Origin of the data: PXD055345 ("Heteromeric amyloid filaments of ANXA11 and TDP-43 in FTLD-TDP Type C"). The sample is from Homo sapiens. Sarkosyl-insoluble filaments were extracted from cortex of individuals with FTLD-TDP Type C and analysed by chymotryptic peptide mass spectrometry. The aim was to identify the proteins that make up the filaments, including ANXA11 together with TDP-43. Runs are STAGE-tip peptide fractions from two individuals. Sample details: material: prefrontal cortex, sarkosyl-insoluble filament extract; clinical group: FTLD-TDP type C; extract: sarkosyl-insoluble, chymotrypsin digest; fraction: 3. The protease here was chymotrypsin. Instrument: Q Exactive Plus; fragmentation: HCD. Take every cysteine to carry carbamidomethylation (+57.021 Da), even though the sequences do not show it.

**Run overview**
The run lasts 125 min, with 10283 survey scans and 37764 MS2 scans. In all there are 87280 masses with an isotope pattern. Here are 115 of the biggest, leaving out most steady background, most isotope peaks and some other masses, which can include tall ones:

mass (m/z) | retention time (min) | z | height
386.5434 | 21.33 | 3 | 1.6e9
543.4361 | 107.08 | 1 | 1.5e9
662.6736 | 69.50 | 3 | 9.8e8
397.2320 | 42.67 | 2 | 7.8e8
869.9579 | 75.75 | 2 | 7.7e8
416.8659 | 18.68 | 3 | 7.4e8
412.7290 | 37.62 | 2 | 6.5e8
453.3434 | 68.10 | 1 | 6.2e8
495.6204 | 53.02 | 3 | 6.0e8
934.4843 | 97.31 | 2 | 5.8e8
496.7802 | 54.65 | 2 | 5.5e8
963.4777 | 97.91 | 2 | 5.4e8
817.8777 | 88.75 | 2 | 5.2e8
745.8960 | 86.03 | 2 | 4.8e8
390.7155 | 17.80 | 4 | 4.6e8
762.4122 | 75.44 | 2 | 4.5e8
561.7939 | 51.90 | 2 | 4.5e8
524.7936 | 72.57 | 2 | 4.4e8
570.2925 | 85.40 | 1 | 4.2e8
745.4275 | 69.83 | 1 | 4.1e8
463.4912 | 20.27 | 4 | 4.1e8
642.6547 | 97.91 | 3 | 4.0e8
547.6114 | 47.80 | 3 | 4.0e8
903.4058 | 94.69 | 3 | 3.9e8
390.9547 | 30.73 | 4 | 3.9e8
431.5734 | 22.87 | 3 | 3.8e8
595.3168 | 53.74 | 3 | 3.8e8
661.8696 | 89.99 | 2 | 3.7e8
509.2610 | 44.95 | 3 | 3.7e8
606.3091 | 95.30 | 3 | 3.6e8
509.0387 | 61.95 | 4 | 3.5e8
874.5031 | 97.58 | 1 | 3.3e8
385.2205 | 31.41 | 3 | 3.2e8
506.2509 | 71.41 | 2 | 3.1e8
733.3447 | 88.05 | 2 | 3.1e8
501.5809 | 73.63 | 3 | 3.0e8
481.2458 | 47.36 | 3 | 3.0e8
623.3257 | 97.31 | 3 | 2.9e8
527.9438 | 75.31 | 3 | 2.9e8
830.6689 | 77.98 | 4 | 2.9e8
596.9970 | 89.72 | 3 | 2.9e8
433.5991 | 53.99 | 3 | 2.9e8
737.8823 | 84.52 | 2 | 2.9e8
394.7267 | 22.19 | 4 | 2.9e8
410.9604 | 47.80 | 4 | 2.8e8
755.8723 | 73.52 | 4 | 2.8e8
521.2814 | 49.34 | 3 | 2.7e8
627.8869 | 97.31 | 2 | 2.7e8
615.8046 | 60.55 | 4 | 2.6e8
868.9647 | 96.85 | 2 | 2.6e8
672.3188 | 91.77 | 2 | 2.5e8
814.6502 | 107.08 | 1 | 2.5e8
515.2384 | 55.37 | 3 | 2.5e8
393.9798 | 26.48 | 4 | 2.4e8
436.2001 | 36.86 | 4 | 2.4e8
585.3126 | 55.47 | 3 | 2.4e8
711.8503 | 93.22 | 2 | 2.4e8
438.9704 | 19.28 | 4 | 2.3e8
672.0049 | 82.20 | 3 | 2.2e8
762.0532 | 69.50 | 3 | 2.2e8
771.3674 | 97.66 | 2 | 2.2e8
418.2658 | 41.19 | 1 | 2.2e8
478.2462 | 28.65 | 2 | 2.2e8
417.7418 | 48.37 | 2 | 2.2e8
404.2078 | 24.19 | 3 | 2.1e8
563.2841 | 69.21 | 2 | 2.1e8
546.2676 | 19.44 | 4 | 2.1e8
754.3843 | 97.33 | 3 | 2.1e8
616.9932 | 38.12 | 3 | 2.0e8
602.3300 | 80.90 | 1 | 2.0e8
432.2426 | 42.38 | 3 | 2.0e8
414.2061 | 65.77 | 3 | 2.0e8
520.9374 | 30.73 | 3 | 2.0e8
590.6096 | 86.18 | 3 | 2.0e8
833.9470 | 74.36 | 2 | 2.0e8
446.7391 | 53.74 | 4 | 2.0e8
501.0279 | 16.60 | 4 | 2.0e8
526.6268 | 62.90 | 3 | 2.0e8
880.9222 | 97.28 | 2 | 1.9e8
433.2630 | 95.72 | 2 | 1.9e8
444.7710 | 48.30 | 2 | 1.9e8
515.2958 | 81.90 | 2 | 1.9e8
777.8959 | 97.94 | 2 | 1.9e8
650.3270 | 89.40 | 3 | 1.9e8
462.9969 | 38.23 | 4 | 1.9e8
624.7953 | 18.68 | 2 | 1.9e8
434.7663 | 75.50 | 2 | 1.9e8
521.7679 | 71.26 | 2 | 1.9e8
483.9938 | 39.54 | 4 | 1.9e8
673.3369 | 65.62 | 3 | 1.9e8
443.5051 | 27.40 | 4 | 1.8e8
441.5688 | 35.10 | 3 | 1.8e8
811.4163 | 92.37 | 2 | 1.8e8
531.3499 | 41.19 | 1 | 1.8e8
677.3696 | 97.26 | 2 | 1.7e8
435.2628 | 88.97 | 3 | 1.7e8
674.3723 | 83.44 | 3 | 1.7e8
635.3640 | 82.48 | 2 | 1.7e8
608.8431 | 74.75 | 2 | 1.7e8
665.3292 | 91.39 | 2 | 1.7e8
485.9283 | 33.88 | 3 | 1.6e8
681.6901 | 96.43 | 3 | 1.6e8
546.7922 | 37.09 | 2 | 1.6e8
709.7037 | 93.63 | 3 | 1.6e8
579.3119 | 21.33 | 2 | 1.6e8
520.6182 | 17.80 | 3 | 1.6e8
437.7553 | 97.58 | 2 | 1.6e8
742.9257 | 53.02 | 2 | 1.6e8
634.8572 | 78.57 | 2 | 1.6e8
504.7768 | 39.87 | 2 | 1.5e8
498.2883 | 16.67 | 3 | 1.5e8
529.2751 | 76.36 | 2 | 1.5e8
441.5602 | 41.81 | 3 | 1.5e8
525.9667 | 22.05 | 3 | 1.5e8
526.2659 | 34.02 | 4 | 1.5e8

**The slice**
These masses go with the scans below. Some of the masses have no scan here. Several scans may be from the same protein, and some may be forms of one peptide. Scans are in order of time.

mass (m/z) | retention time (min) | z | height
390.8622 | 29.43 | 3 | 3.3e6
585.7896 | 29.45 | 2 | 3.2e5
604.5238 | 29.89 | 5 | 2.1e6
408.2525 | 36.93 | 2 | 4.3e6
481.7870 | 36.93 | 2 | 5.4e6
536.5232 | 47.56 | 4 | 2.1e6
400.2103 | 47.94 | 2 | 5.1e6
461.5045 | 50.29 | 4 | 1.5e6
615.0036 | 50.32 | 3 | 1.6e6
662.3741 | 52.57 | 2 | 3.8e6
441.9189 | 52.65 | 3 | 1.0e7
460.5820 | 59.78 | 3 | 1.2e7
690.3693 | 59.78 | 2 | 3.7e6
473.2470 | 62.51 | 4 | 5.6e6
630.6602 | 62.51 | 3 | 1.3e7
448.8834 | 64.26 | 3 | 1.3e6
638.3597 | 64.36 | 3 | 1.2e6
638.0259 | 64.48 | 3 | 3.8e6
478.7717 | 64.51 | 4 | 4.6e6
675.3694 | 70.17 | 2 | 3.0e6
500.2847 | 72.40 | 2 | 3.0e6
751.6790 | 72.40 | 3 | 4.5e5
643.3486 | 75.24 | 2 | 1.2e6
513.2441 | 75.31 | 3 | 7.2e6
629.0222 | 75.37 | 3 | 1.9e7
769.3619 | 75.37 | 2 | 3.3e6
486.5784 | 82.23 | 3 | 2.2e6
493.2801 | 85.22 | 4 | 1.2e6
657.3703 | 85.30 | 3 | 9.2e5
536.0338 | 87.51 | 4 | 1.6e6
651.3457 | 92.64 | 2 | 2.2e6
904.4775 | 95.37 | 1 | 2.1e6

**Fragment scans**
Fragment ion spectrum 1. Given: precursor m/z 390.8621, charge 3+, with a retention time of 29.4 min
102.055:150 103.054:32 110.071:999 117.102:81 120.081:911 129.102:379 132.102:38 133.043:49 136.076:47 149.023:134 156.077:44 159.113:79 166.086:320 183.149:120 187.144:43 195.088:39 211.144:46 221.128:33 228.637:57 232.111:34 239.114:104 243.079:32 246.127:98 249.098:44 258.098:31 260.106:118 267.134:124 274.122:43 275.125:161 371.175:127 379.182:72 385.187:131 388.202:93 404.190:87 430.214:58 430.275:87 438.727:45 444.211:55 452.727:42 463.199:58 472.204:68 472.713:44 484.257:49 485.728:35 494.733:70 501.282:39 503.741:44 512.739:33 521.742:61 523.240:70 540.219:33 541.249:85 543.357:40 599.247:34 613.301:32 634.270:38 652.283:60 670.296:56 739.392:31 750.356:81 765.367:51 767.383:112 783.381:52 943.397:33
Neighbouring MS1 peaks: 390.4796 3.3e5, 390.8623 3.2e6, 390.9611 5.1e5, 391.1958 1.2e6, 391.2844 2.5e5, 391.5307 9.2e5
Peptide: KVCIEHHTF
Posterior probability: 99%
From: Band 4.1-like protein 1 (EPB41L1, Q9H4G0)
Peak identities:
- 166.086: y1
- 267.134: y2
- 404.190: y3
- 541.249: y4
- 670.296: y5
- 783.381: y6
- 943.397: y7
- 472.204: y7^2
- 521.742: y8^2
- 388.202: b3
- 501.282: b4
- 767.383: b6
- 452.727: b7^2
- 523.240: y4-H2O
- 652.283: y5-H2O
- 765.367: y6-H2O
- 463.199: y7-H2O^2
- 512.739: y8-H2O^2
- 211.144: b2-NH3
- 371.175: b3-NH3
- 484.257: b4-NH3
- 613.301: b5-NH3
- 750.356: b6-NH3
- 444.211: b7-NH3^2
- 494.733: b8-NH3^2
- 739.392: a6
- 385.187: precursor-NH3^3
- 232.111: int VC-CO
- 239.114: int HT
- 246.127: int CI-CO
- 260.106: int VC
- 274.122: int CI
- 275.125: int HH
- 540.219: int CIEH
- 102.055: E immonium
- 110.071: H immonium
- 120.081: F immonium
- 133.043: C(cam) immonium

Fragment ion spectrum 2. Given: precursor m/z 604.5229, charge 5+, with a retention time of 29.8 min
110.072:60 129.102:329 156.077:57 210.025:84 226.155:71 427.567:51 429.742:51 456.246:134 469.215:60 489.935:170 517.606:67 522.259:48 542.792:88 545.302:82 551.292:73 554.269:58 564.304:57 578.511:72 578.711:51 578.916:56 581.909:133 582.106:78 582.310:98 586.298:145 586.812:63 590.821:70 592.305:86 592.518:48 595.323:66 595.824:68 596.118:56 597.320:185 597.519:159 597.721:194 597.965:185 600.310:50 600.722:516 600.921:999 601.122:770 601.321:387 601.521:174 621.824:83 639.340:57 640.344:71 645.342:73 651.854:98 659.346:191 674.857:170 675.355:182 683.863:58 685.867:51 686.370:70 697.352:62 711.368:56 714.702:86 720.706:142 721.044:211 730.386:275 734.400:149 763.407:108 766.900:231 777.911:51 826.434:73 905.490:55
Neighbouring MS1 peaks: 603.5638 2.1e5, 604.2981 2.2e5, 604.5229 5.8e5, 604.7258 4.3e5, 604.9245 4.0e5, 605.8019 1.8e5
Peptide: ERERRLPSSPASPSPKGTPEKANERAGL picked at isotope +1
Posterior probability: 90%
From: Band 4.1-like protein 1 (EPB41L1, Q9H4G0)
Peak identities:
- 545.302: y5
- 659.346: y6
- 730.386: y7
- 429.742: y8^2
- 542.792: y10^2
- 621.824: y12^2
- 685.867: y13^2
- 734.400: y14^2
- 489.935: y14^3
- 777.911: y15^2
- 826.434: y16^2
- 551.292: y16^3
- 578.511: y27^5
- 640.344: b11^2
- 683.863: b12^2
- 456.246: b12^3
- 517.606: b14^3
- 645.342: b18^3
- 720.706: b20^3
- 763.407: b21^3
- 554.269: b4-NH3
- 595.824: b10-H2O^2
- 674.857: b12-H2O^2
- 675.355: b12-NH3^2
- 766.900: b14-H2O^2
- 600.722: precursor-H2O^5
- 600.921: precursor-NH3^5
- 226.155: int PK
- 578.711: y27^5 M+1
- 578.916: y27^5 M+2
- 601.122: precursor-NH3^5 M+1
- 601.321: precursor-NH3^5 M+2
- 601.521: precursor-NH3^5 M+3
- 686.370: y13^2 M+1
- 721.044: b20^3 M+1

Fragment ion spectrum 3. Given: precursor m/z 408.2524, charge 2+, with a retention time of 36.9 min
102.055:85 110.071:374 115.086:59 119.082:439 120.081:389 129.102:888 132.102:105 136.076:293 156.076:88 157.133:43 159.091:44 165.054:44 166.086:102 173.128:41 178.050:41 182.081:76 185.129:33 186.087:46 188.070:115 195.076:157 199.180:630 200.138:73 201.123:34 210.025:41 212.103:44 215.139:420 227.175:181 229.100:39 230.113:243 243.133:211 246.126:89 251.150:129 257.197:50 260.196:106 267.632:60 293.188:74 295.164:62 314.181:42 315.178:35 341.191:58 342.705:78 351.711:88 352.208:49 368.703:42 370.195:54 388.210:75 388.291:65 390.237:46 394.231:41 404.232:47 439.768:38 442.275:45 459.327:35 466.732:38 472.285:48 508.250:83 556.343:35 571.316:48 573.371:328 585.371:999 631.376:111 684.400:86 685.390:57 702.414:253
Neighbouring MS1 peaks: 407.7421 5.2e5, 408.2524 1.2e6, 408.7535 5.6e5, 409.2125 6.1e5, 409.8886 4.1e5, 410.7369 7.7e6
Peptide: LENAKKL
Posterior probability: 99%
From: Band 4.1-like protein 1 (EPB41L1, Q9H4G0) (or a close relative)
Peak identities:
- 132.102: y1
- 260.196: y2
- 388.291: y3
- 459.327: y4
- 573.371: y5
- 702.414: y6
- 351.711: y6^2
- 243.133: b2
- 684.400: b6
- 342.705: b6^2
- 556.343: y5-NH3
- 685.390: y6-NH3
- 215.139: a2
- 314.181: int NAK
- 442.275: int NAKK
- 102.055: E immonium

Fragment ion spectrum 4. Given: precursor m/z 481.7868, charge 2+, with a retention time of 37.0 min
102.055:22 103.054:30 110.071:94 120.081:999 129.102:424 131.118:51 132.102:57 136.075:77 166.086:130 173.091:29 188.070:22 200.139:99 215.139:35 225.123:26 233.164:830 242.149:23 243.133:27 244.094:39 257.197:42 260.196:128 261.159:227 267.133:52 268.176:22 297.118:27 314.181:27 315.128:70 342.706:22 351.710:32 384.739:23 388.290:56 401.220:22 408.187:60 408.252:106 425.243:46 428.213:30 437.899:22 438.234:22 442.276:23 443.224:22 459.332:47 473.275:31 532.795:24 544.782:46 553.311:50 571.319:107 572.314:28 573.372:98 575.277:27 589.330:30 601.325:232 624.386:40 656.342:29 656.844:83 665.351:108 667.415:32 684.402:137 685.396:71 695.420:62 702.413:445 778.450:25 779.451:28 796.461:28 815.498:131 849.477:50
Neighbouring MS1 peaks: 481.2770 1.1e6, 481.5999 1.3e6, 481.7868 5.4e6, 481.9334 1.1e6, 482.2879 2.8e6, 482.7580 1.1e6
Relative to scan 3, this peptide measures about 147.07 Da heavier. The peaks in common include that scan's y1, y2, y3, y4, y5, y6 and y6^2.
Peptide: FLENAKKL
Posterior probability: 99%
From: Band 4.1-like protein 1 (EPB41L1, Q9H4G0) (or a close relative)
Peak identities:
- 132.102: y1
- 260.196: y2
- 388.290: y3
- 459.332: y4
- 573.372: y5
- 702.413: y6
- 351.710: y6^2
- 815.498: y7
- 408.252: y7^2
- 261.159: b2
- 575.277: b5
- 684.402: y6-H2O
- 342.706: y6-H2O^2
- 233.164: a2
- 473.275: precursor-NH3^2
- 200.139: int AK
- 215.139: int LE-CO
- 225.123: int LE-H2O
- 243.133: int LE
- 244.094: int EN
- 257.197: int KK
- 297.118: int ENA-H2O
- 314.181: int NAK
- 315.128: int ENA
- 428.213: int LENA
- 442.276: int NAKK
- 443.224: int ENAK
- 102.055: E immonium
- 120.081: F immonium

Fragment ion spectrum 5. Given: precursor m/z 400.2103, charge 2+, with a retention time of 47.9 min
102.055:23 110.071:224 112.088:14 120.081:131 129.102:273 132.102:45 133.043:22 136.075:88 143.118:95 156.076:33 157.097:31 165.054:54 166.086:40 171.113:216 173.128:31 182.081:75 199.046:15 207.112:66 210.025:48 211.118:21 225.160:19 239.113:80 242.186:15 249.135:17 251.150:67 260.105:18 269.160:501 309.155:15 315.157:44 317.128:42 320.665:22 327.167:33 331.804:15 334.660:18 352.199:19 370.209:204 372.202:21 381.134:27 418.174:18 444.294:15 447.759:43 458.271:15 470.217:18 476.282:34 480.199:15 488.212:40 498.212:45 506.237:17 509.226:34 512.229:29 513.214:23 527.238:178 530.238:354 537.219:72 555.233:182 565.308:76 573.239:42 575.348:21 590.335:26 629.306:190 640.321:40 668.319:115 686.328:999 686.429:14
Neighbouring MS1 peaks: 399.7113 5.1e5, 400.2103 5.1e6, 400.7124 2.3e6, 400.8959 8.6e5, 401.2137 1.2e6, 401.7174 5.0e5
Peptide: IGVCTHL
Posterior probability: 99%
From: Cytochrome b-c1 complex subunit Rieske, mitochondrial (UQCRFS1, P47985) (or a close relative)
Peak identities:
- 132.102: y1
- 269.160: y2
- 370.209: y3
- 530.238: y4
- 629.306: y5
- 315.157: y5^2
- 686.328: y6
- 171.113: b2
- 668.319: b6
- 334.660: b6^2
- 251.150: y2-H2O
- 352.199: y3-H2O
- 512.229: y4-H2O
- 143.118: a2
- 242.186: a3
- 640.321: a6
- 129.102: int GV-CO
- 157.097: int GV
- 211.118: int TH-CO
- 239.113: int TH
- 260.105: int VC
- 317.128: int GVC
- 418.174: int GVCT
- 498.212: int VCTH
- 110.071: H immonium
- 133.043: C(cam) immonium

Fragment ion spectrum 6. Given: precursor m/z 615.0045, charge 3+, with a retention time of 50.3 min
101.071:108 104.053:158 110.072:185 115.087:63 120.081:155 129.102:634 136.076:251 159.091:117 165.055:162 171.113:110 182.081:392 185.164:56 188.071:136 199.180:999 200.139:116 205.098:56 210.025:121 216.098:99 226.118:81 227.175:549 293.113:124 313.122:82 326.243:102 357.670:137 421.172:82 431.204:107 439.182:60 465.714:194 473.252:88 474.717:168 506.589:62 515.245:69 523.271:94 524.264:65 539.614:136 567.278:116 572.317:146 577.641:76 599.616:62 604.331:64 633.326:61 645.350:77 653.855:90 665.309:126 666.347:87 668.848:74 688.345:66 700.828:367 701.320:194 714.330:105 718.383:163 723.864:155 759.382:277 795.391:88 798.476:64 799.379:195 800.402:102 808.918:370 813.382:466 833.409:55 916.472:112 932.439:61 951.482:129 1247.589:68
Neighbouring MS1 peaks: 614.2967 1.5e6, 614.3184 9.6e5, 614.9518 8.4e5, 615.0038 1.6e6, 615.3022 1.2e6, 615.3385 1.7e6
Peptide: LIVAAKSDLHEVKQEY
Posterior probability: 99%
From: Mitochondrial Rho GTPase 1 (RHOT1, Q8IXI2)
Peak identities:
- 182.081: y1
- 439.182: y3
- 567.278: y4
- 666.347: y5
- 795.391: y6
- 932.439: y7
- 523.271: y8^2
- 1247.589: y10
- 688.345: y11^2
- 723.864: y12^2
- 759.382: y13^2
- 506.589: y13^3
- 808.918: y14^2
- 539.614: y14^3
- 227.175: b2
- 326.243: b3
- 798.476: b8
- 293.113: y2-H2O
- 421.172: y3-H2O
- 800.402: y14-NH3^2
- 199.180: a2
- 171.113: int VA
- 200.139: int AK
- 101.071: Q immonium
- 110.072: H immonium
- 136.076: Y immonium

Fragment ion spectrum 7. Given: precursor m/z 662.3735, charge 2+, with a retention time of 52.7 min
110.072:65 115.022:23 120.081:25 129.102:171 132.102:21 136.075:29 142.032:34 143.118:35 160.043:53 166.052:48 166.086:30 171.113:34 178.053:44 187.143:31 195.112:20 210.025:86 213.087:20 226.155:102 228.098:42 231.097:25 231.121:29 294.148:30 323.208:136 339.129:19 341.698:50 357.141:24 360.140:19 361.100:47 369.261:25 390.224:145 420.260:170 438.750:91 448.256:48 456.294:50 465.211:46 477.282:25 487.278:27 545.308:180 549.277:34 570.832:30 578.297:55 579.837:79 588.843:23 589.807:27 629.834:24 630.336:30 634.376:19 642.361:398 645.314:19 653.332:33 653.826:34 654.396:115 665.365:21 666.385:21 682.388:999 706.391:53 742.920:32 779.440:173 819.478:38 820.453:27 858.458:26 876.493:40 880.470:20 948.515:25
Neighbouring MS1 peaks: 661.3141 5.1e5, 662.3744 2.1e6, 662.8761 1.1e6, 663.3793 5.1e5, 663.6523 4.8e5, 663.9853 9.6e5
Peptide: RLVSPEPPPKGF
Posterior probability: 99%
From: Band 4.1-like protein 1 (EPB41L1, Q9H4G0)
Peak identities:
- 166.086: y1
- 448.256: y4
- 545.308: y5
- 642.361: y6
- 369.261: b3
- 456.294: b4
- 682.388: b6
- 341.698: b6^2
- 779.440: b7
- 390.224: b7^2
- 876.493: b8
- 438.750: b8^2
- 487.278: b9^2
- 579.837: b11^2
- 665.365: b6-NH3
- 570.832: b11-H2O^2
- 654.396: a6
- 195.112: int PP
- 226.155: int PK
- 323.208: int PPK
- 420.260: int PPPK
- 477.282: int PPPKG
- 120.081: F immonium

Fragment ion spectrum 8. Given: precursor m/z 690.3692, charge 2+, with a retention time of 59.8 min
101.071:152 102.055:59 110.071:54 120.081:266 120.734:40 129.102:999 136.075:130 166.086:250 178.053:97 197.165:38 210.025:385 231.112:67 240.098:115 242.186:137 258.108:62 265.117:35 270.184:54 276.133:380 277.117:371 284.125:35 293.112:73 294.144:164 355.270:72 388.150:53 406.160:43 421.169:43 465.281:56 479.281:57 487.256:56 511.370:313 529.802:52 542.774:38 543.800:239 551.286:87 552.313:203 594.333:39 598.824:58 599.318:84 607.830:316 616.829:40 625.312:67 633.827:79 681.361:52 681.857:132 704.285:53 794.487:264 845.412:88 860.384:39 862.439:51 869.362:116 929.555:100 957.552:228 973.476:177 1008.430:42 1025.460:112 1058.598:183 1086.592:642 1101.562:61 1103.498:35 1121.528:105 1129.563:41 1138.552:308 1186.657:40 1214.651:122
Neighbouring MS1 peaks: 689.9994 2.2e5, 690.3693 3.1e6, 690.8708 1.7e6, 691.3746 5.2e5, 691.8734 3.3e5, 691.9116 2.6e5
Peptide: IKIRPGEYEQF
Posterior probability: 99%
From: Band 4.1-like protein 1 (EPB41L1, Q9H4G0)
Peak identities:
- 166.086: y1
- 294.144: y2
- 869.362: y7
- 1025.460: y8
- 1138.552: y9
- 633.827: y10^2
- 242.186: b2
- 355.270: b3
- 511.370: b4
- 794.487: b7
- 957.552: b8
- 479.281: b8^2
- 1086.592: b9
- 543.800: b9^2
- 1214.651: b10
- 607.830: b10^2
- 276.133: y2-H2O
- 277.117: y2-NH3
- 406.160: y3-NH3
- 1121.528: y9-NH3
- 625.312: y10-NH3^2
- 598.824: b10-H2O^2
- 599.318: b10-NH3^2
- 929.555: a8
- 1058.598: a9
- 1186.657: a10
- 681.361: precursor-H2O^2
- 681.857: precursor-NH3^2
- 240.098: int EQ-H2O
- 258.108: int EQ
- 265.117: int EY-CO
- 284.125: int PGE
- 293.112: int EY
- 421.169: int YEQ
- 704.285: int PGEYEQ
- 101.071: Q immonium
- 102.055: E immonium
- 120.081: F immonium
- 136.075: Y immonium

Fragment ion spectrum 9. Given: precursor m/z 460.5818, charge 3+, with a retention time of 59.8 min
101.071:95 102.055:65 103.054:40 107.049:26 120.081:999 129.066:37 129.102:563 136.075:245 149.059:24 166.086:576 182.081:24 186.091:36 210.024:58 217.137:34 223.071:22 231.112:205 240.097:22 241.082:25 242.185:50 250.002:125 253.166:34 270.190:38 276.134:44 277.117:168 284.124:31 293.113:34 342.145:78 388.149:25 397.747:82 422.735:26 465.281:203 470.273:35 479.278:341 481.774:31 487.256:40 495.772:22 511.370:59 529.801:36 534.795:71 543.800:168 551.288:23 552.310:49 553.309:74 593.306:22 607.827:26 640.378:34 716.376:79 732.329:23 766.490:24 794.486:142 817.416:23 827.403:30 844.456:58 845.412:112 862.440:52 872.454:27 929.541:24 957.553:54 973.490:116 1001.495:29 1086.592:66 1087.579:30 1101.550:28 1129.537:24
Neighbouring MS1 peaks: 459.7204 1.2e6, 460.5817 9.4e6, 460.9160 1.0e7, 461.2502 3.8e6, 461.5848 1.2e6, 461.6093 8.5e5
Same neutral mass as scan 8, in a different charge state and at about the same time. The peaks in common include that scan's b4, b7, b8, b8^2, b9, b9^2, b10^2 and y1.
Peptide: IKIRPGEYEQF
Posterior probability: 99%
From: Band 4.1-like protein 1 (EPB41L1, Q9H4G0)
Peak identities:
- 166.086: y1
- 242.185: b2
- 511.370: b4
- 794.486: b7
- 397.747: b7^2
- 957.553: b8
- 479.278: b8^2
- 1086.592: b9
- 543.800: b9^2
- 607.827: b10^2
- 276.134: y2-H2O
- 277.117: y2-NH3
- 470.273: b8-H2O^2
- 534.795: b9-H2O^2
- 766.490: a7
- 270.190: int IR
- 284.124: int PGE
- 293.113: int EY
- 101.071: Q immonium
- 102.055: E immonium
- 120.081: F immonium
- 136.075: Y immonium

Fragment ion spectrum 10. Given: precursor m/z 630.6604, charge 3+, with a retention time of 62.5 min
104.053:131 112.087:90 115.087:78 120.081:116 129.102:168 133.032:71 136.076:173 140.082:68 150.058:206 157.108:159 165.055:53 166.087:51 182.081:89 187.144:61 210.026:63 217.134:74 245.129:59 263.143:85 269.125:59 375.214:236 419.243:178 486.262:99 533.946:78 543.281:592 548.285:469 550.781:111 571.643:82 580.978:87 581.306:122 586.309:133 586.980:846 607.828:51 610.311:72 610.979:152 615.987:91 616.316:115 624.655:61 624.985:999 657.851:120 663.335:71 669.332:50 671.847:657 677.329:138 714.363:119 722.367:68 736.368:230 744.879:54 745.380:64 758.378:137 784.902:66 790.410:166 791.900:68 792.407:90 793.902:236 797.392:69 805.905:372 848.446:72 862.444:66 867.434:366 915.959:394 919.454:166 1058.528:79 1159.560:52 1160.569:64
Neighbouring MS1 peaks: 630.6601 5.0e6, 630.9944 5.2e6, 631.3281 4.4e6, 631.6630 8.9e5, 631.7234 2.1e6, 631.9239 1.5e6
Peptide: RFAPNQTRELEERIM
Posterior probability: 99%
From: Band 4.1-like protein 1 (EPB41L1, Q9H4G0)
Peak identities:
- 150.058: y1
- 263.143: y2
- 419.243: y3
- 548.285: y4
- 677.329: y5
- 790.410: y6
- 919.454: y7
- 758.378: y12^2
- 793.902: y13^2
- 867.434: y14^2
- 375.214: b3
- 586.309: b5
- 714.363: b6
- 486.262: b8^2
- 550.781: b9^2
- 671.847: b11^2
- 736.368: b12^2
- 1058.528: y8-NH3
- 784.902: y13-H2O^2
- 663.335: b11-NH3^2
- 805.905: b13-NH3^2
- 862.444: b14-NH3^2
- 624.655: precursor-H2O^3
- 624.985: precursor-NH3^3
- 104.053: M immonium
- 112.087: R-NH3 immonium
- 120.081: F immonium

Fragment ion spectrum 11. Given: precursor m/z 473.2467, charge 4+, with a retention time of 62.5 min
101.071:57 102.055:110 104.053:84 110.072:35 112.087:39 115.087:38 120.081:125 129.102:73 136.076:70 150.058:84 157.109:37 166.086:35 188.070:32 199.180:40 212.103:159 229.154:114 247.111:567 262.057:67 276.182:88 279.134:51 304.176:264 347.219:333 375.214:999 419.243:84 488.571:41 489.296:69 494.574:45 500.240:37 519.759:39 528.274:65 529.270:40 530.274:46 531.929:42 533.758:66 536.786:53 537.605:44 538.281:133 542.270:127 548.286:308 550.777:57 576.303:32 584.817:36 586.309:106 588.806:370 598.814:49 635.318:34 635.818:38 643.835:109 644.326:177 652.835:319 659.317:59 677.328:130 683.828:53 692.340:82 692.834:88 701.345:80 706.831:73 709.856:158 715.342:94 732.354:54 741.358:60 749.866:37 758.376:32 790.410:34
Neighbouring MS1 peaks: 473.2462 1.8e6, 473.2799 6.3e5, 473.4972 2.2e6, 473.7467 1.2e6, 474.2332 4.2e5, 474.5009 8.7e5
The same neutral mass as scan 10, at another charge and at about the same time. Recurring here: that scan's b5, b9^2, y1, y3, y4, y5, y6 and y12^2.
Peptide: RFAPNQTRELEERIM
Posterior probability: 99%
From: Band 4.1-like protein 1 (EPB41L1, Q9H4G0)
Peak identities:
- 150.058: y1
- 419.243: y3
- 548.286: y4
- 677.328: y5
- 790.410: y6
- 538.281: y8^2
- 588.806: y9^2
- 652.835: y10^2
- 709.856: y11^2
- 758.376: y12^2
- 304.176: b2
- 375.214: b3
- 586.309: b5
- 550.777: b9^2
- 530.274: y4-H2O
- 659.317: y5-H2O
- 643.835: y10-H2O^2
- 644.326: y10-NH3^2
- 701.345: y11-NH3^2
- 749.866: y12-NH3^2
- 542.270: b9-NH3^2
- 598.814: b10-NH3^2
- 276.182: a2
- 347.219: a3
- 212.103: int PN
- 528.274: int RELE
- 101.071: Q immonium
- 102.055: E immonium
- 104.053: M immonium
- 112.087: R-NH3 immonium
- 120.081: F immonium

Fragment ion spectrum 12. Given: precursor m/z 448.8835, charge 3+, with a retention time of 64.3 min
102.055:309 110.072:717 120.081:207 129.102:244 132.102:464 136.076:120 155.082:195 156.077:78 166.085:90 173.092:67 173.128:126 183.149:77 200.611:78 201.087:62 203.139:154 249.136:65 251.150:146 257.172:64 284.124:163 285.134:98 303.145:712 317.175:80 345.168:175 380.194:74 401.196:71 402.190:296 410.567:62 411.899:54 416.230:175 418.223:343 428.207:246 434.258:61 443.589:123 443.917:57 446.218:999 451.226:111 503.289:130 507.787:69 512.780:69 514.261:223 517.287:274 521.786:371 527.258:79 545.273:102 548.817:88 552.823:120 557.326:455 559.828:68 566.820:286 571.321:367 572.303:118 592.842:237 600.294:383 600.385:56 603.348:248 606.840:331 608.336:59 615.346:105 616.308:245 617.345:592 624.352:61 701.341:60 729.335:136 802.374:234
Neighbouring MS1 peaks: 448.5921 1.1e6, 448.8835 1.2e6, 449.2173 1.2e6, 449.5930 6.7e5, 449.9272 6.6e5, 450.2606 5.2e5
Peptide: RGMTPGEAEIHF
Posterior probability: 99%
From: Band 4.1-like protein 1 (EPB41L1, Q9H4G0)
Peak identities:
- 166.085: y1
- 303.145: y2
- 416.230: y3
- 545.273: y4
- 616.308: y5
- 802.374: y7
- 345.168: b3
- 173.092: b3^2
- 446.218: b4
- 600.294: b6
- 729.335: b7
- 285.134: y2-H2O
- 527.258: y4-H2O
- 428.207: b4-H2O
- 317.175: a3
- 418.223: a4
- 701.341: a7
- 284.124: int PGE
- 380.194: int EIH
- 102.055: E immonium
- 110.072: H immonium
- 120.081: F immonium

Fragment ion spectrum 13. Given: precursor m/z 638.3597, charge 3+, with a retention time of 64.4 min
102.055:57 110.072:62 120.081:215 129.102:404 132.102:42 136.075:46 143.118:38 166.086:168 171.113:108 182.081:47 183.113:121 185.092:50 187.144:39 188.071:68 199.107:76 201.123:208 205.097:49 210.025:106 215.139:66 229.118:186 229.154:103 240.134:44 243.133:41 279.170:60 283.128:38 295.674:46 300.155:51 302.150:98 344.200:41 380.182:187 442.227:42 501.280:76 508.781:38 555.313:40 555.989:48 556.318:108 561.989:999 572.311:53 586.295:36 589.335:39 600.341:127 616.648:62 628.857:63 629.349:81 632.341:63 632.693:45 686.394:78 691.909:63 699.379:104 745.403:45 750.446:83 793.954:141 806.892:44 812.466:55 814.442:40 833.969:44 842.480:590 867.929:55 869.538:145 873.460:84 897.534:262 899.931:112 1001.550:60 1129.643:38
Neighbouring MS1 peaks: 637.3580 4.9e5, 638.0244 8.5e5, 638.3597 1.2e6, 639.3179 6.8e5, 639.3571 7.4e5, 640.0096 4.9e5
Peptide: LDPSKEIKKQIRSSPW picked at isotope +1
Posterior probability: 99%
From: Band 4.1-like protein 1 (EPB41L1, Q9H4G0)
Peak identities:
- 205.097: y1
- 302.150: y2
- 745.403: y6
- 873.460: y7
- 1001.550: y8
- 501.280: y8^2
- 1129.643: y9
- 686.394: y11^2
- 750.446: y12^2
- 793.954: y13^2
- 842.480: y14^2
- 561.989: y14^3
- 229.118: b2
- 556.318: y9-H2O^2
- 833.969: y14-NH3^2
- 201.123: a2
- 442.227: int PSKE
- 555.313: int PSKEI
- 102.055: E immonium

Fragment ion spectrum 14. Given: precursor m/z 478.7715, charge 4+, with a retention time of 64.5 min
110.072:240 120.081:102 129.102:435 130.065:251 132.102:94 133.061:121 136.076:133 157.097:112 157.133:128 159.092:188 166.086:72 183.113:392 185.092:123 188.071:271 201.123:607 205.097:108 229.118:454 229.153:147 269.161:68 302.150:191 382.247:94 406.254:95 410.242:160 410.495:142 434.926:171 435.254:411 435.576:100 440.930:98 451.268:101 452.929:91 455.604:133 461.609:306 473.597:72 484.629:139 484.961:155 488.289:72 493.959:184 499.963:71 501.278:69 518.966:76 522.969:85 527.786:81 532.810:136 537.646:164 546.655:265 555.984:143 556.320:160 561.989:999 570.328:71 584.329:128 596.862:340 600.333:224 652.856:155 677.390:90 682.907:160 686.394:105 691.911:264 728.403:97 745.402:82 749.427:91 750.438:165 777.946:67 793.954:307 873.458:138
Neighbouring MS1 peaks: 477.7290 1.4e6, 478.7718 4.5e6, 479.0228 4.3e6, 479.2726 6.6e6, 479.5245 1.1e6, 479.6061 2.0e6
Peptide: LDPSKEIKKQIRSSPW
Posterior probability: 99%
From: Band 4.1-like protein 1 (EPB41L1, Q9H4G0)
Peak identities:
- 205.097: y1
- 302.150: y2
- 745.402: y6
- 873.458: y7
- 501.278: y8^2
- 686.394: y11^2
- 750.438: y12^2
- 793.954: y13^2
- 561.989: y14^3
- 600.333: y15^3
- 229.118: b2
- 537.646: b14^3
- 556.320: y9-H2O^2
- 677.390: y11-H2O^2
- 201.123: a2
- 159.092: W immonium

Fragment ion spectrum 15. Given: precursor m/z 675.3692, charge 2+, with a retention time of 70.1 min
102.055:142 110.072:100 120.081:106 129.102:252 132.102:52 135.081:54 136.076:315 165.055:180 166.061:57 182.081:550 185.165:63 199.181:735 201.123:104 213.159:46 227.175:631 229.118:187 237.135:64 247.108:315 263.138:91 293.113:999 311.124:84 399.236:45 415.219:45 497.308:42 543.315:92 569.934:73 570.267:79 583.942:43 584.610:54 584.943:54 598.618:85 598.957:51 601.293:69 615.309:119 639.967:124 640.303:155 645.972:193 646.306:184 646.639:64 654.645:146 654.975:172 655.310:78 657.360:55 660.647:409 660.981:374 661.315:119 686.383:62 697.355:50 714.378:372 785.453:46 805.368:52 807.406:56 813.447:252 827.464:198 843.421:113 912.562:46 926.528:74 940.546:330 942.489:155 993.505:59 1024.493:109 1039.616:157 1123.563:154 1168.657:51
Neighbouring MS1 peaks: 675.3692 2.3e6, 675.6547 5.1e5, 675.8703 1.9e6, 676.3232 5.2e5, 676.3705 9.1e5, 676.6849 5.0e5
Peptide: ILVGNKSDLVEY
Posterior probability: 99%
From: Mitochondrial Rho GTPase 1 (RHOT1, Q8IXI2)
Peak identities:
- 182.081: y1
- 311.124: y2
- 1024.493: y9
- 1123.563: y10
- 227.175: b2
- 497.308: b5
- 827.464: b8
- 940.546: b9
- 1039.616: b10
- 1168.657: b11
- 293.113: y2-H2O
- 199.181: a2
- 185.165: int LV-CO
- 201.123: int DL-CO
- 213.159: int LV
- 229.118: int DL
- 399.236: int VGNK
- 415.219: int SDLV
- 102.055: E immonium
- 136.076: Y immonium

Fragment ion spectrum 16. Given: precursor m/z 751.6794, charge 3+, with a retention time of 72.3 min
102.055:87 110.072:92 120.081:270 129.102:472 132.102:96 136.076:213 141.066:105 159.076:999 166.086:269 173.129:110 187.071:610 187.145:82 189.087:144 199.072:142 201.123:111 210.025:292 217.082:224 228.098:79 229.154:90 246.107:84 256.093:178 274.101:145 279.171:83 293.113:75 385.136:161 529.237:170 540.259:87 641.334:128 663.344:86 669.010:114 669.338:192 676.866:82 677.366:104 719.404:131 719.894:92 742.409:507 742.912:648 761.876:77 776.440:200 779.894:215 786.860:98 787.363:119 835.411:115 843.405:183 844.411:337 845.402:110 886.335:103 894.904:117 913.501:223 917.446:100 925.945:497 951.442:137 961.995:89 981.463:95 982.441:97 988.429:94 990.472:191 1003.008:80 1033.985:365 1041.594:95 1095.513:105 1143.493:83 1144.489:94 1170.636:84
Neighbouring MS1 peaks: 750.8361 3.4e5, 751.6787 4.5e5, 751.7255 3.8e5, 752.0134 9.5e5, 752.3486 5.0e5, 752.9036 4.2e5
Peptide: DASEYECEVEKHGRGQVLF
Posterior probability: 99%
From: Band 4.1-like protein 1 (EPB41L1, Q9H4G0)
Peak identities:
- 166.086: y1
- 279.171: y2
- 776.440: y7
- 913.501: y8
- 1041.594: y9
- 1170.636: y10
- 779.894: y13^2
- 844.411: y14^2
- 925.945: y15^2
- 990.472: y16^2
- 1033.985: y17^2
- 187.071: b2
- 274.101: b3
- 835.411: y14-H2O^2
- 981.463: y16-H2O^2
- 256.093: b3-H2O
- 385.136: b4-H2O
- 159.076: a2
- 246.107: a3
- 189.087: int SE-CO
- 199.072: int SE-H2O
- 217.082: int SE
- 293.113: int EY
- 102.055: E immonium
- 110.072: H immonium
- 120.081: F immonium
- 136.076: Y immonium

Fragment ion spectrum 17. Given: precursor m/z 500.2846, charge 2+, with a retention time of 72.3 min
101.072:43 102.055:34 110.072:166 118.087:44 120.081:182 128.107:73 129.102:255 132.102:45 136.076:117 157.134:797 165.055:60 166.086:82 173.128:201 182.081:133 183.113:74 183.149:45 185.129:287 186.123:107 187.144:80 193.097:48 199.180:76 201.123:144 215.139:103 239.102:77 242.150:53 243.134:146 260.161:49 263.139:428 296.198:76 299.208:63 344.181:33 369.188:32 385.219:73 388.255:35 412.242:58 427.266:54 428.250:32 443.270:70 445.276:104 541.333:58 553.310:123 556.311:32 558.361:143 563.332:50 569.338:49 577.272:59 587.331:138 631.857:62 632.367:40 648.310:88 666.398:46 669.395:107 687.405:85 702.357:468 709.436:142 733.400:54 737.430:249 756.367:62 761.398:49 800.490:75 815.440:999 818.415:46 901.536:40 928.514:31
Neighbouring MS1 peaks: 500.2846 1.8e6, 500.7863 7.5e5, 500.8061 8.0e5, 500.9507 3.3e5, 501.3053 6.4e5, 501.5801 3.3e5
Peptide: ALIDRPAPF
Posterior probability: 99%
From: Band 4.1-like protein 1 (EPB41L1, Q9H4G0)
Peak identities:
- 166.086: y1
- 263.139: y2
- 587.331: y5
- 702.357: y6
- 815.440: y7
- 185.129: b2
- 569.338: b5
- 666.398: b6
- 737.430: b7
- 157.134: a2
- 709.436: a7
- 369.188: int DRP
- 385.219: int IDR
- 120.081: F immonium

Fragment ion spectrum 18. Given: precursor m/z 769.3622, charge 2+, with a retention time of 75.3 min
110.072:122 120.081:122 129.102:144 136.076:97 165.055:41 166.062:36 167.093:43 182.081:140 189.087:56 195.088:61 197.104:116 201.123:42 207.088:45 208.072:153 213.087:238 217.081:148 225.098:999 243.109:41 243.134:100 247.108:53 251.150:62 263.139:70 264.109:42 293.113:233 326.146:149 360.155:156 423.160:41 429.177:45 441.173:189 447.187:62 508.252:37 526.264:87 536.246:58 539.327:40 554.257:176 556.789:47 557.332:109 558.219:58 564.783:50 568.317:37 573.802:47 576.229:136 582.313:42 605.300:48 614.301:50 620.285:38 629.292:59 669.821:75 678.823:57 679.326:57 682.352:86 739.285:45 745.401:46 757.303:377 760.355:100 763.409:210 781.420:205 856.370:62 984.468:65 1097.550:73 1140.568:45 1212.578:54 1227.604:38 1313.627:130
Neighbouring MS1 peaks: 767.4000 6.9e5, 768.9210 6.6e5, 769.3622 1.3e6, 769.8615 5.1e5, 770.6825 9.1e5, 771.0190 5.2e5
Peptide: SHTDIKVPDFSEY
Posterior probability: 99%
From: Cytochrome b-c1 complex subunit Rieske, mitochondrial (UQCRFS1, P47985) (or a close relative)
Peak identities:
- 182.081: y1
- 757.303: y6
- 856.370: y7
- 984.468: y8
- 1097.550: y9
- 1212.578: y10
- 1313.627: y11
- 225.098: b2
- 326.146: b3
- 441.173: b4
- 554.257: b5
- 682.352: b6
- 781.420: b7
- 1140.568: b10
- 1227.604: b11
- 614.301: b11^2
- 678.823: b12^2
- 293.113: y2-H2O
- 207.088: b2-H2O
- 423.160: b4-H2O
- 536.246: b5-H2O
- 763.409: b7-H2O
- 605.300: b11-H2O^2
- 669.821: b12-H2O^2
- 197.104: a2
- 526.264: a5
- 760.355: precursor-H2O^2
- 189.087: int TD-CO
- 213.087: int PD
- 217.081: int TD
- 360.155: int PDF
- 447.187: int PDFS
- 576.229: int PDFSE
- 110.072: H immonium
- 120.081: F immonium
- 136.076: Y immonium
- 679.326: b12^2 M+1

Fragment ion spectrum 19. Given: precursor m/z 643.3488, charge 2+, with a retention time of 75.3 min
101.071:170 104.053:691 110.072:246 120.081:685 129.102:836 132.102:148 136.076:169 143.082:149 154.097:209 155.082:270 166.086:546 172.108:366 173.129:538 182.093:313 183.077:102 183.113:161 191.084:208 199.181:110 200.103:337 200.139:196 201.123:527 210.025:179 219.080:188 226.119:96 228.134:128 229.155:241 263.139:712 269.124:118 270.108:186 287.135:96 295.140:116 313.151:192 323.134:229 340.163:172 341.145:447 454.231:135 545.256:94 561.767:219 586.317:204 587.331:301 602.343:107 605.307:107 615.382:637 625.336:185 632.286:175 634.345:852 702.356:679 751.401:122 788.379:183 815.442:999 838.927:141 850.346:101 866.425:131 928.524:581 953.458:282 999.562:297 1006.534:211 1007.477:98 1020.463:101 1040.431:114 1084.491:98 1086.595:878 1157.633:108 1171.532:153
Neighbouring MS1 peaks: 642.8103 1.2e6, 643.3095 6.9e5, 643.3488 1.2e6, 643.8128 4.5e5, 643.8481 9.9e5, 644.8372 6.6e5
Compared with scan 17, this peptide measures about 286.13 Da heavier. The peaks in common include scan 17's y1, y2, y5, y6 and y7.
Peptide: QASALIDRPAPF
Posterior probability: 99%
From: Band 4.1-like protein 1 (EPB41L1, Q9H4G0)
Peak identities:
- 166.086: y1
- 263.139: y2
- 587.331: y5
- 702.356: y6
- 815.442: y7
- 928.524: y8
- 999.562: y9
- 1086.595: y10
- 1157.633: y11
- 200.103: b2
- 287.135: b3
- 182.093: b2-H2O
- 183.077: b2-NH3
- 269.124: b3-H2O
- 270.108: b3-NH3
- 340.163: b4-H2O
- 341.145: b4-NH3
- 454.231: b5-NH3
- 1006.534: b10-NH3
- 101.071: a1
- 172.108: a2
- 634.345: precursor-H2O^2
- 120.081: F immonium

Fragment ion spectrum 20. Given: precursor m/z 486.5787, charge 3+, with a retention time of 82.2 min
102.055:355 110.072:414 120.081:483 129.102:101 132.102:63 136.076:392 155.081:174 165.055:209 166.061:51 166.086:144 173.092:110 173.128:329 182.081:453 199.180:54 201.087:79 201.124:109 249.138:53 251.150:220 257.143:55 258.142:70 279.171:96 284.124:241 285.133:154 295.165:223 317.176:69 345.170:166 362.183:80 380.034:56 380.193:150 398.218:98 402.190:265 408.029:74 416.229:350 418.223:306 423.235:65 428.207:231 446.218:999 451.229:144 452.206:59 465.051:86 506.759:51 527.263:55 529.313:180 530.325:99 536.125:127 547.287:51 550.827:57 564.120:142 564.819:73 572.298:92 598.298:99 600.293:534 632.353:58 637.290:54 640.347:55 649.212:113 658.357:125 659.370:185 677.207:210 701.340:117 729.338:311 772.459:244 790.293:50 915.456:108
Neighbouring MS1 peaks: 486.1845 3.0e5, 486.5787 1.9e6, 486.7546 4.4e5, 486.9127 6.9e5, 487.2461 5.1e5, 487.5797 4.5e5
Compared with scan 12, this peptide measures about 113.09 Da heavier. The peaks in common include scan 12's b3, b4, b6 and b7. Moved by the same mass: scan 12's y1 to 279.171 (y2 here), y2 to 416.229 (y3 here), y3 to 529.313 (y4 here), y4 to 658.357 (y5 here), y7 to 915.456 (y8 here).
Peptide: RGMTPGEAEIHFL
Posterior probability: 99%
From: Band 4.1-like protein 1 (EPB41L1, Q9H4G0)
Peak identities:
- 132.102: y1
- 279.171: y2
- 416.229: y3
- 529.313: y4
- 658.357: y5
- 915.456: y8
- 506.759: y9^2
- 345.170: b3
- 446.218: b4
- 600.293: b6
- 729.338: b7
- 398.218: y3-H2O
- 640.347: y5-H2O
- 428.207: b4-H2O
- 317.176: a3
- 418.223: a4
- 572.298: a6
- 701.340: a7
- 284.124: int PGE
- 362.183: int EIH-H2O
- 380.193: int EIH
- 451.229: int AEIH
- 527.263: int EIHF
- 102.055: E immonium
- 110.072: H immonium
- 120.081: F immonium

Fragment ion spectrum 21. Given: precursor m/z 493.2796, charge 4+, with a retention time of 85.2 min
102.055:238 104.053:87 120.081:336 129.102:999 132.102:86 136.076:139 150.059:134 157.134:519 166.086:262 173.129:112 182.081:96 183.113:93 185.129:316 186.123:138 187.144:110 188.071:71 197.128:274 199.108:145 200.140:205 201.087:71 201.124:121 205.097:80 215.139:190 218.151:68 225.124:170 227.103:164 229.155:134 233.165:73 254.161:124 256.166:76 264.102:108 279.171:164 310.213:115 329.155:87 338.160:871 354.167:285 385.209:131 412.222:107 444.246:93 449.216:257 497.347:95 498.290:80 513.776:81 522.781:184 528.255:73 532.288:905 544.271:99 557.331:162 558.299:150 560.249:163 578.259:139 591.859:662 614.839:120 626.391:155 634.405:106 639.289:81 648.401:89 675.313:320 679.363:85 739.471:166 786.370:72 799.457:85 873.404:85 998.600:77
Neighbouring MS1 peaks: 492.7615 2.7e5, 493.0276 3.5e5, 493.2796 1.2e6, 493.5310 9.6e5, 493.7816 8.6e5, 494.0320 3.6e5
Peptide: ALAKIEIKLSDIPEGKNM
Posterior probability: 99%
From: Cytochrome b-c1 complex subunit Rieske, mitochondrial (UQCRFS1, P47985) (or a close relative)
Peak identities:
- 150.059: y1
- 264.102: y2
- 449.216: y4
- 578.259: y5
- 675.313: y6
- 338.160: y6^2
- 185.129: b2
- 256.166: b3
- 497.347: b5
- 626.391: b6
- 739.471: b7
- 591.859: b11^2
- 648.401: b12^2
- 560.249: y5-H2O
- 329.155: y6-H2O^2
- 157.134: a2
- 412.222: int PEGK
- 444.246: int KLSD
- 102.055: E immonium
- 104.053: M immonium

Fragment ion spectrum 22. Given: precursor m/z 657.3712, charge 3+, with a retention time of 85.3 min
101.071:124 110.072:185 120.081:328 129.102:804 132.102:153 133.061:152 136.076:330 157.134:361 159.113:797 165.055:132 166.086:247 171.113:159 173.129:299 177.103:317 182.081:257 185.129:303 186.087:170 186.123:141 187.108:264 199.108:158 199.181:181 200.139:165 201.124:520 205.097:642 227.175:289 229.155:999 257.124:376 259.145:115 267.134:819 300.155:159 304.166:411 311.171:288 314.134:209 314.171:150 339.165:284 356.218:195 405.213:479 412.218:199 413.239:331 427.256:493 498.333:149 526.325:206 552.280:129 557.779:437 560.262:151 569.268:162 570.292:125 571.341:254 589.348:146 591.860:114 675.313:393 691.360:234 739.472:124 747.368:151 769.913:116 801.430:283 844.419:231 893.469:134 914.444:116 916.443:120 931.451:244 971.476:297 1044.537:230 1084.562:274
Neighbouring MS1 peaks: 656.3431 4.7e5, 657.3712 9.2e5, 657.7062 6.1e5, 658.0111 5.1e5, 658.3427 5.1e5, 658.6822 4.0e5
The same neutral mass as scan 21, in a different charge state and at about the same time. The peaks in common include scan 21's b2, b7, b11^2 and y6.
Peptide: ALAKIEIKLSDIPEGKNM
Posterior probability: 75%
Runners-up: another sequence or form (confidence 25%)
From: Cytochrome b-c1 complex subunit Rieske, mitochondrial (UQCRFS1, P47985) (or a close relative), if the peptide is right
Peak identities:
- 675.313: y6
- 552.280: y10^2
- 185.129: b2
- 739.472: b7
- 591.860: b11^2
- 157.134: a2

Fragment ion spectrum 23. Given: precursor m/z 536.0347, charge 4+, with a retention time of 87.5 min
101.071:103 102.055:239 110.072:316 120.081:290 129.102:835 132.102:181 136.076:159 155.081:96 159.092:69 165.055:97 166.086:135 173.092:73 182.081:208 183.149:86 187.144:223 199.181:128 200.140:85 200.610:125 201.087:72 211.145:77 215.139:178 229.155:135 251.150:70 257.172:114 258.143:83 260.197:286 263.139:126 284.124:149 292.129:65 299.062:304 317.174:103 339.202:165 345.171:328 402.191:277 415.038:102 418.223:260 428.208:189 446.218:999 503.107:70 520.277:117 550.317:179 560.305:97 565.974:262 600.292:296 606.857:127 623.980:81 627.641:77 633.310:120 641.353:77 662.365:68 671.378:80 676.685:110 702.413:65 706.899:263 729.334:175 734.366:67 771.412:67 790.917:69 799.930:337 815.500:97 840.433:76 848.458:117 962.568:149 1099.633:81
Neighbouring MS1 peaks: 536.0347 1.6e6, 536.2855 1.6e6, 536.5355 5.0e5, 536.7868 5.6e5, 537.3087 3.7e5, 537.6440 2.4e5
Compared with scan 20, the neutral mass is about 683.40 Da heavier. The peaks in common include scan 20's b3, b4, b6, b7 and y1. Moved by the same mass, divided by the ion's charge: scan 20's y2 to 962.568 (y8 here), y3 to 1099.633 (y9 here), y9^2 to 848.458 (y15^2 here).
Peptide: RGMTPGEAEIHFLENAKKL
Posterior probability: 99%
From: Band 4.1-like protein 1 (EPB41L1, Q9H4G0)
Peak identities:
- 132.102: y1
- 260.197: y2
- 702.413: y6
- 815.500: y7
- 962.568: y8
- 1099.633: y9
- 550.317: y9^2
- 606.857: y10^2
- 671.378: y11^2
- 706.899: y12^2
- 799.930: y14^2
- 848.458: y15^2
- 565.974: y15^3
- 345.171: b3
- 173.092: b3^2
- 446.218: b4
- 600.292: b6
- 729.334: b7
- 428.208: b4-H2O
- 317.174: a3
- 418.223: a4
- 155.081: int PG
- 200.140: int AK
- 201.087: int EA
- 251.150: int IH
- 284.124: int PGE
- 102.055: E immonium
- 110.072: H immonium
- 120.081: F immonium

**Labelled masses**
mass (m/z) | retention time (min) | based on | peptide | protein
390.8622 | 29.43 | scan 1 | KVCIEHHTF | EPB41L1
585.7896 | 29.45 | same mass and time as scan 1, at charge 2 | KVCIEHHTF | EPB41L1
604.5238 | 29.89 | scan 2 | ERERRLPSSPASPSPKGTPEKANERAGL picked at isotope +1 | EPB41L1
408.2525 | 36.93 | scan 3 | LENAKKL | EPB41L1 (or a close relative)
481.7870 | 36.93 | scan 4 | FLENAKKL | EPB41L1 (or a close relative)
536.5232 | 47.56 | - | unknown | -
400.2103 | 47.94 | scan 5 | IGVCTHL | UQCRFS1 (or a close relative)
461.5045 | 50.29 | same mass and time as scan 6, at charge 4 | LIVAAKSDLHEVKQEY | RHOT1
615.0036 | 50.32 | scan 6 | LIVAAKSDLHEVKQEY | RHOT1
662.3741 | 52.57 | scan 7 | RLVSPEPPPKGF | EPB41L1
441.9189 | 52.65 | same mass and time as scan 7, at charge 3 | RLVSPEPPPKGF | EPB41L1
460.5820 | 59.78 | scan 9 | IKIRPGEYEQF | EPB41L1
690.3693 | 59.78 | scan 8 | IKIRPGEYEQF | EPB41L1
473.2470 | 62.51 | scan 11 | RFAPNQTRELEERIM | EPB41L1
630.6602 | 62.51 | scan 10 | RFAPNQTRELEERIM | EPB41L1
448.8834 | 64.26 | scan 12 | RGMTPGEAEIHF | EPB41L1
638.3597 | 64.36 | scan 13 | LDPSKEIKKQIRSSPW picked at isotope +1 | EPB41L1
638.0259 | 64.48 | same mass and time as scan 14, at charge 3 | LDPSKEIKKQIRSSPW | EPB41L1
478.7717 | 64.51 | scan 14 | LDPSKEIKKQIRSSPW | EPB41L1
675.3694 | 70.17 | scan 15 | ILVGNKSDLVEY | RHOT1
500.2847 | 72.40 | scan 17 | ALIDRPAPF | EPB41L1
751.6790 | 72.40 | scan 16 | DASEYECEVEKHGRGQVLF | EPB41L1
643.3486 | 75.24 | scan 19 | QASALIDRPAPF | EPB41L1
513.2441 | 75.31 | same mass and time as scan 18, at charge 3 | SHTDIKVPDFSEY | UQCRFS1 (or a close relative)
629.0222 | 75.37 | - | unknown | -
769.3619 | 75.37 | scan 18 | SHTDIKVPDFSEY | UQCRFS1 (or a close relative)
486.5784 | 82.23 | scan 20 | RGMTPGEAEIHFL | EPB41L1
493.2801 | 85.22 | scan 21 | ALAKIEIKLSDIPEGKNM | UQCRFS1 (or a close relative)
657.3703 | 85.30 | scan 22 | ALAKIEIKLSDIPEGKNM (uncertain) | UQCRFS1 (or a close relative), if the peptide is right
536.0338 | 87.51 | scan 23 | RGMTPGEAEIHFLENAKKL | EPB41L1
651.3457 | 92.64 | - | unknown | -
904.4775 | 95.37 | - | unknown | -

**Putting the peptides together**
- Scans 1, 2, 3, 4, 7, 8, 9, 10, 11, 12, 13, 14, 16, 17, 19, 20 and 23: 14 peptides of Band 4.1-like protein 1 (EPB41L1, Q9H4G0). These scans cover residues 105-123, 152-167, 241-255, 262-280, 336-346, 365-373, 375-386, 405-416 and 533-560 of its 881 residues. 2 of the peptides could also come from a close relative.
- Scans 5, 18 and 21: 3 peptides of Cytochrome b-c1 complex subunit Rieske, mitochondrial (UQCRFS1, P47985). These scans cover residues 79-91, 148-165 and 214-220 of its 274 residues. Each could also come from a close relative. Scan 22 may belong here too.
- Scans 6 and 15: 2 peptides of Mitochondrial Rho GTPase 1 (RHOT1, Q8IXI2). These scans cover residues 114-125 and 523-538 of its 618 residues.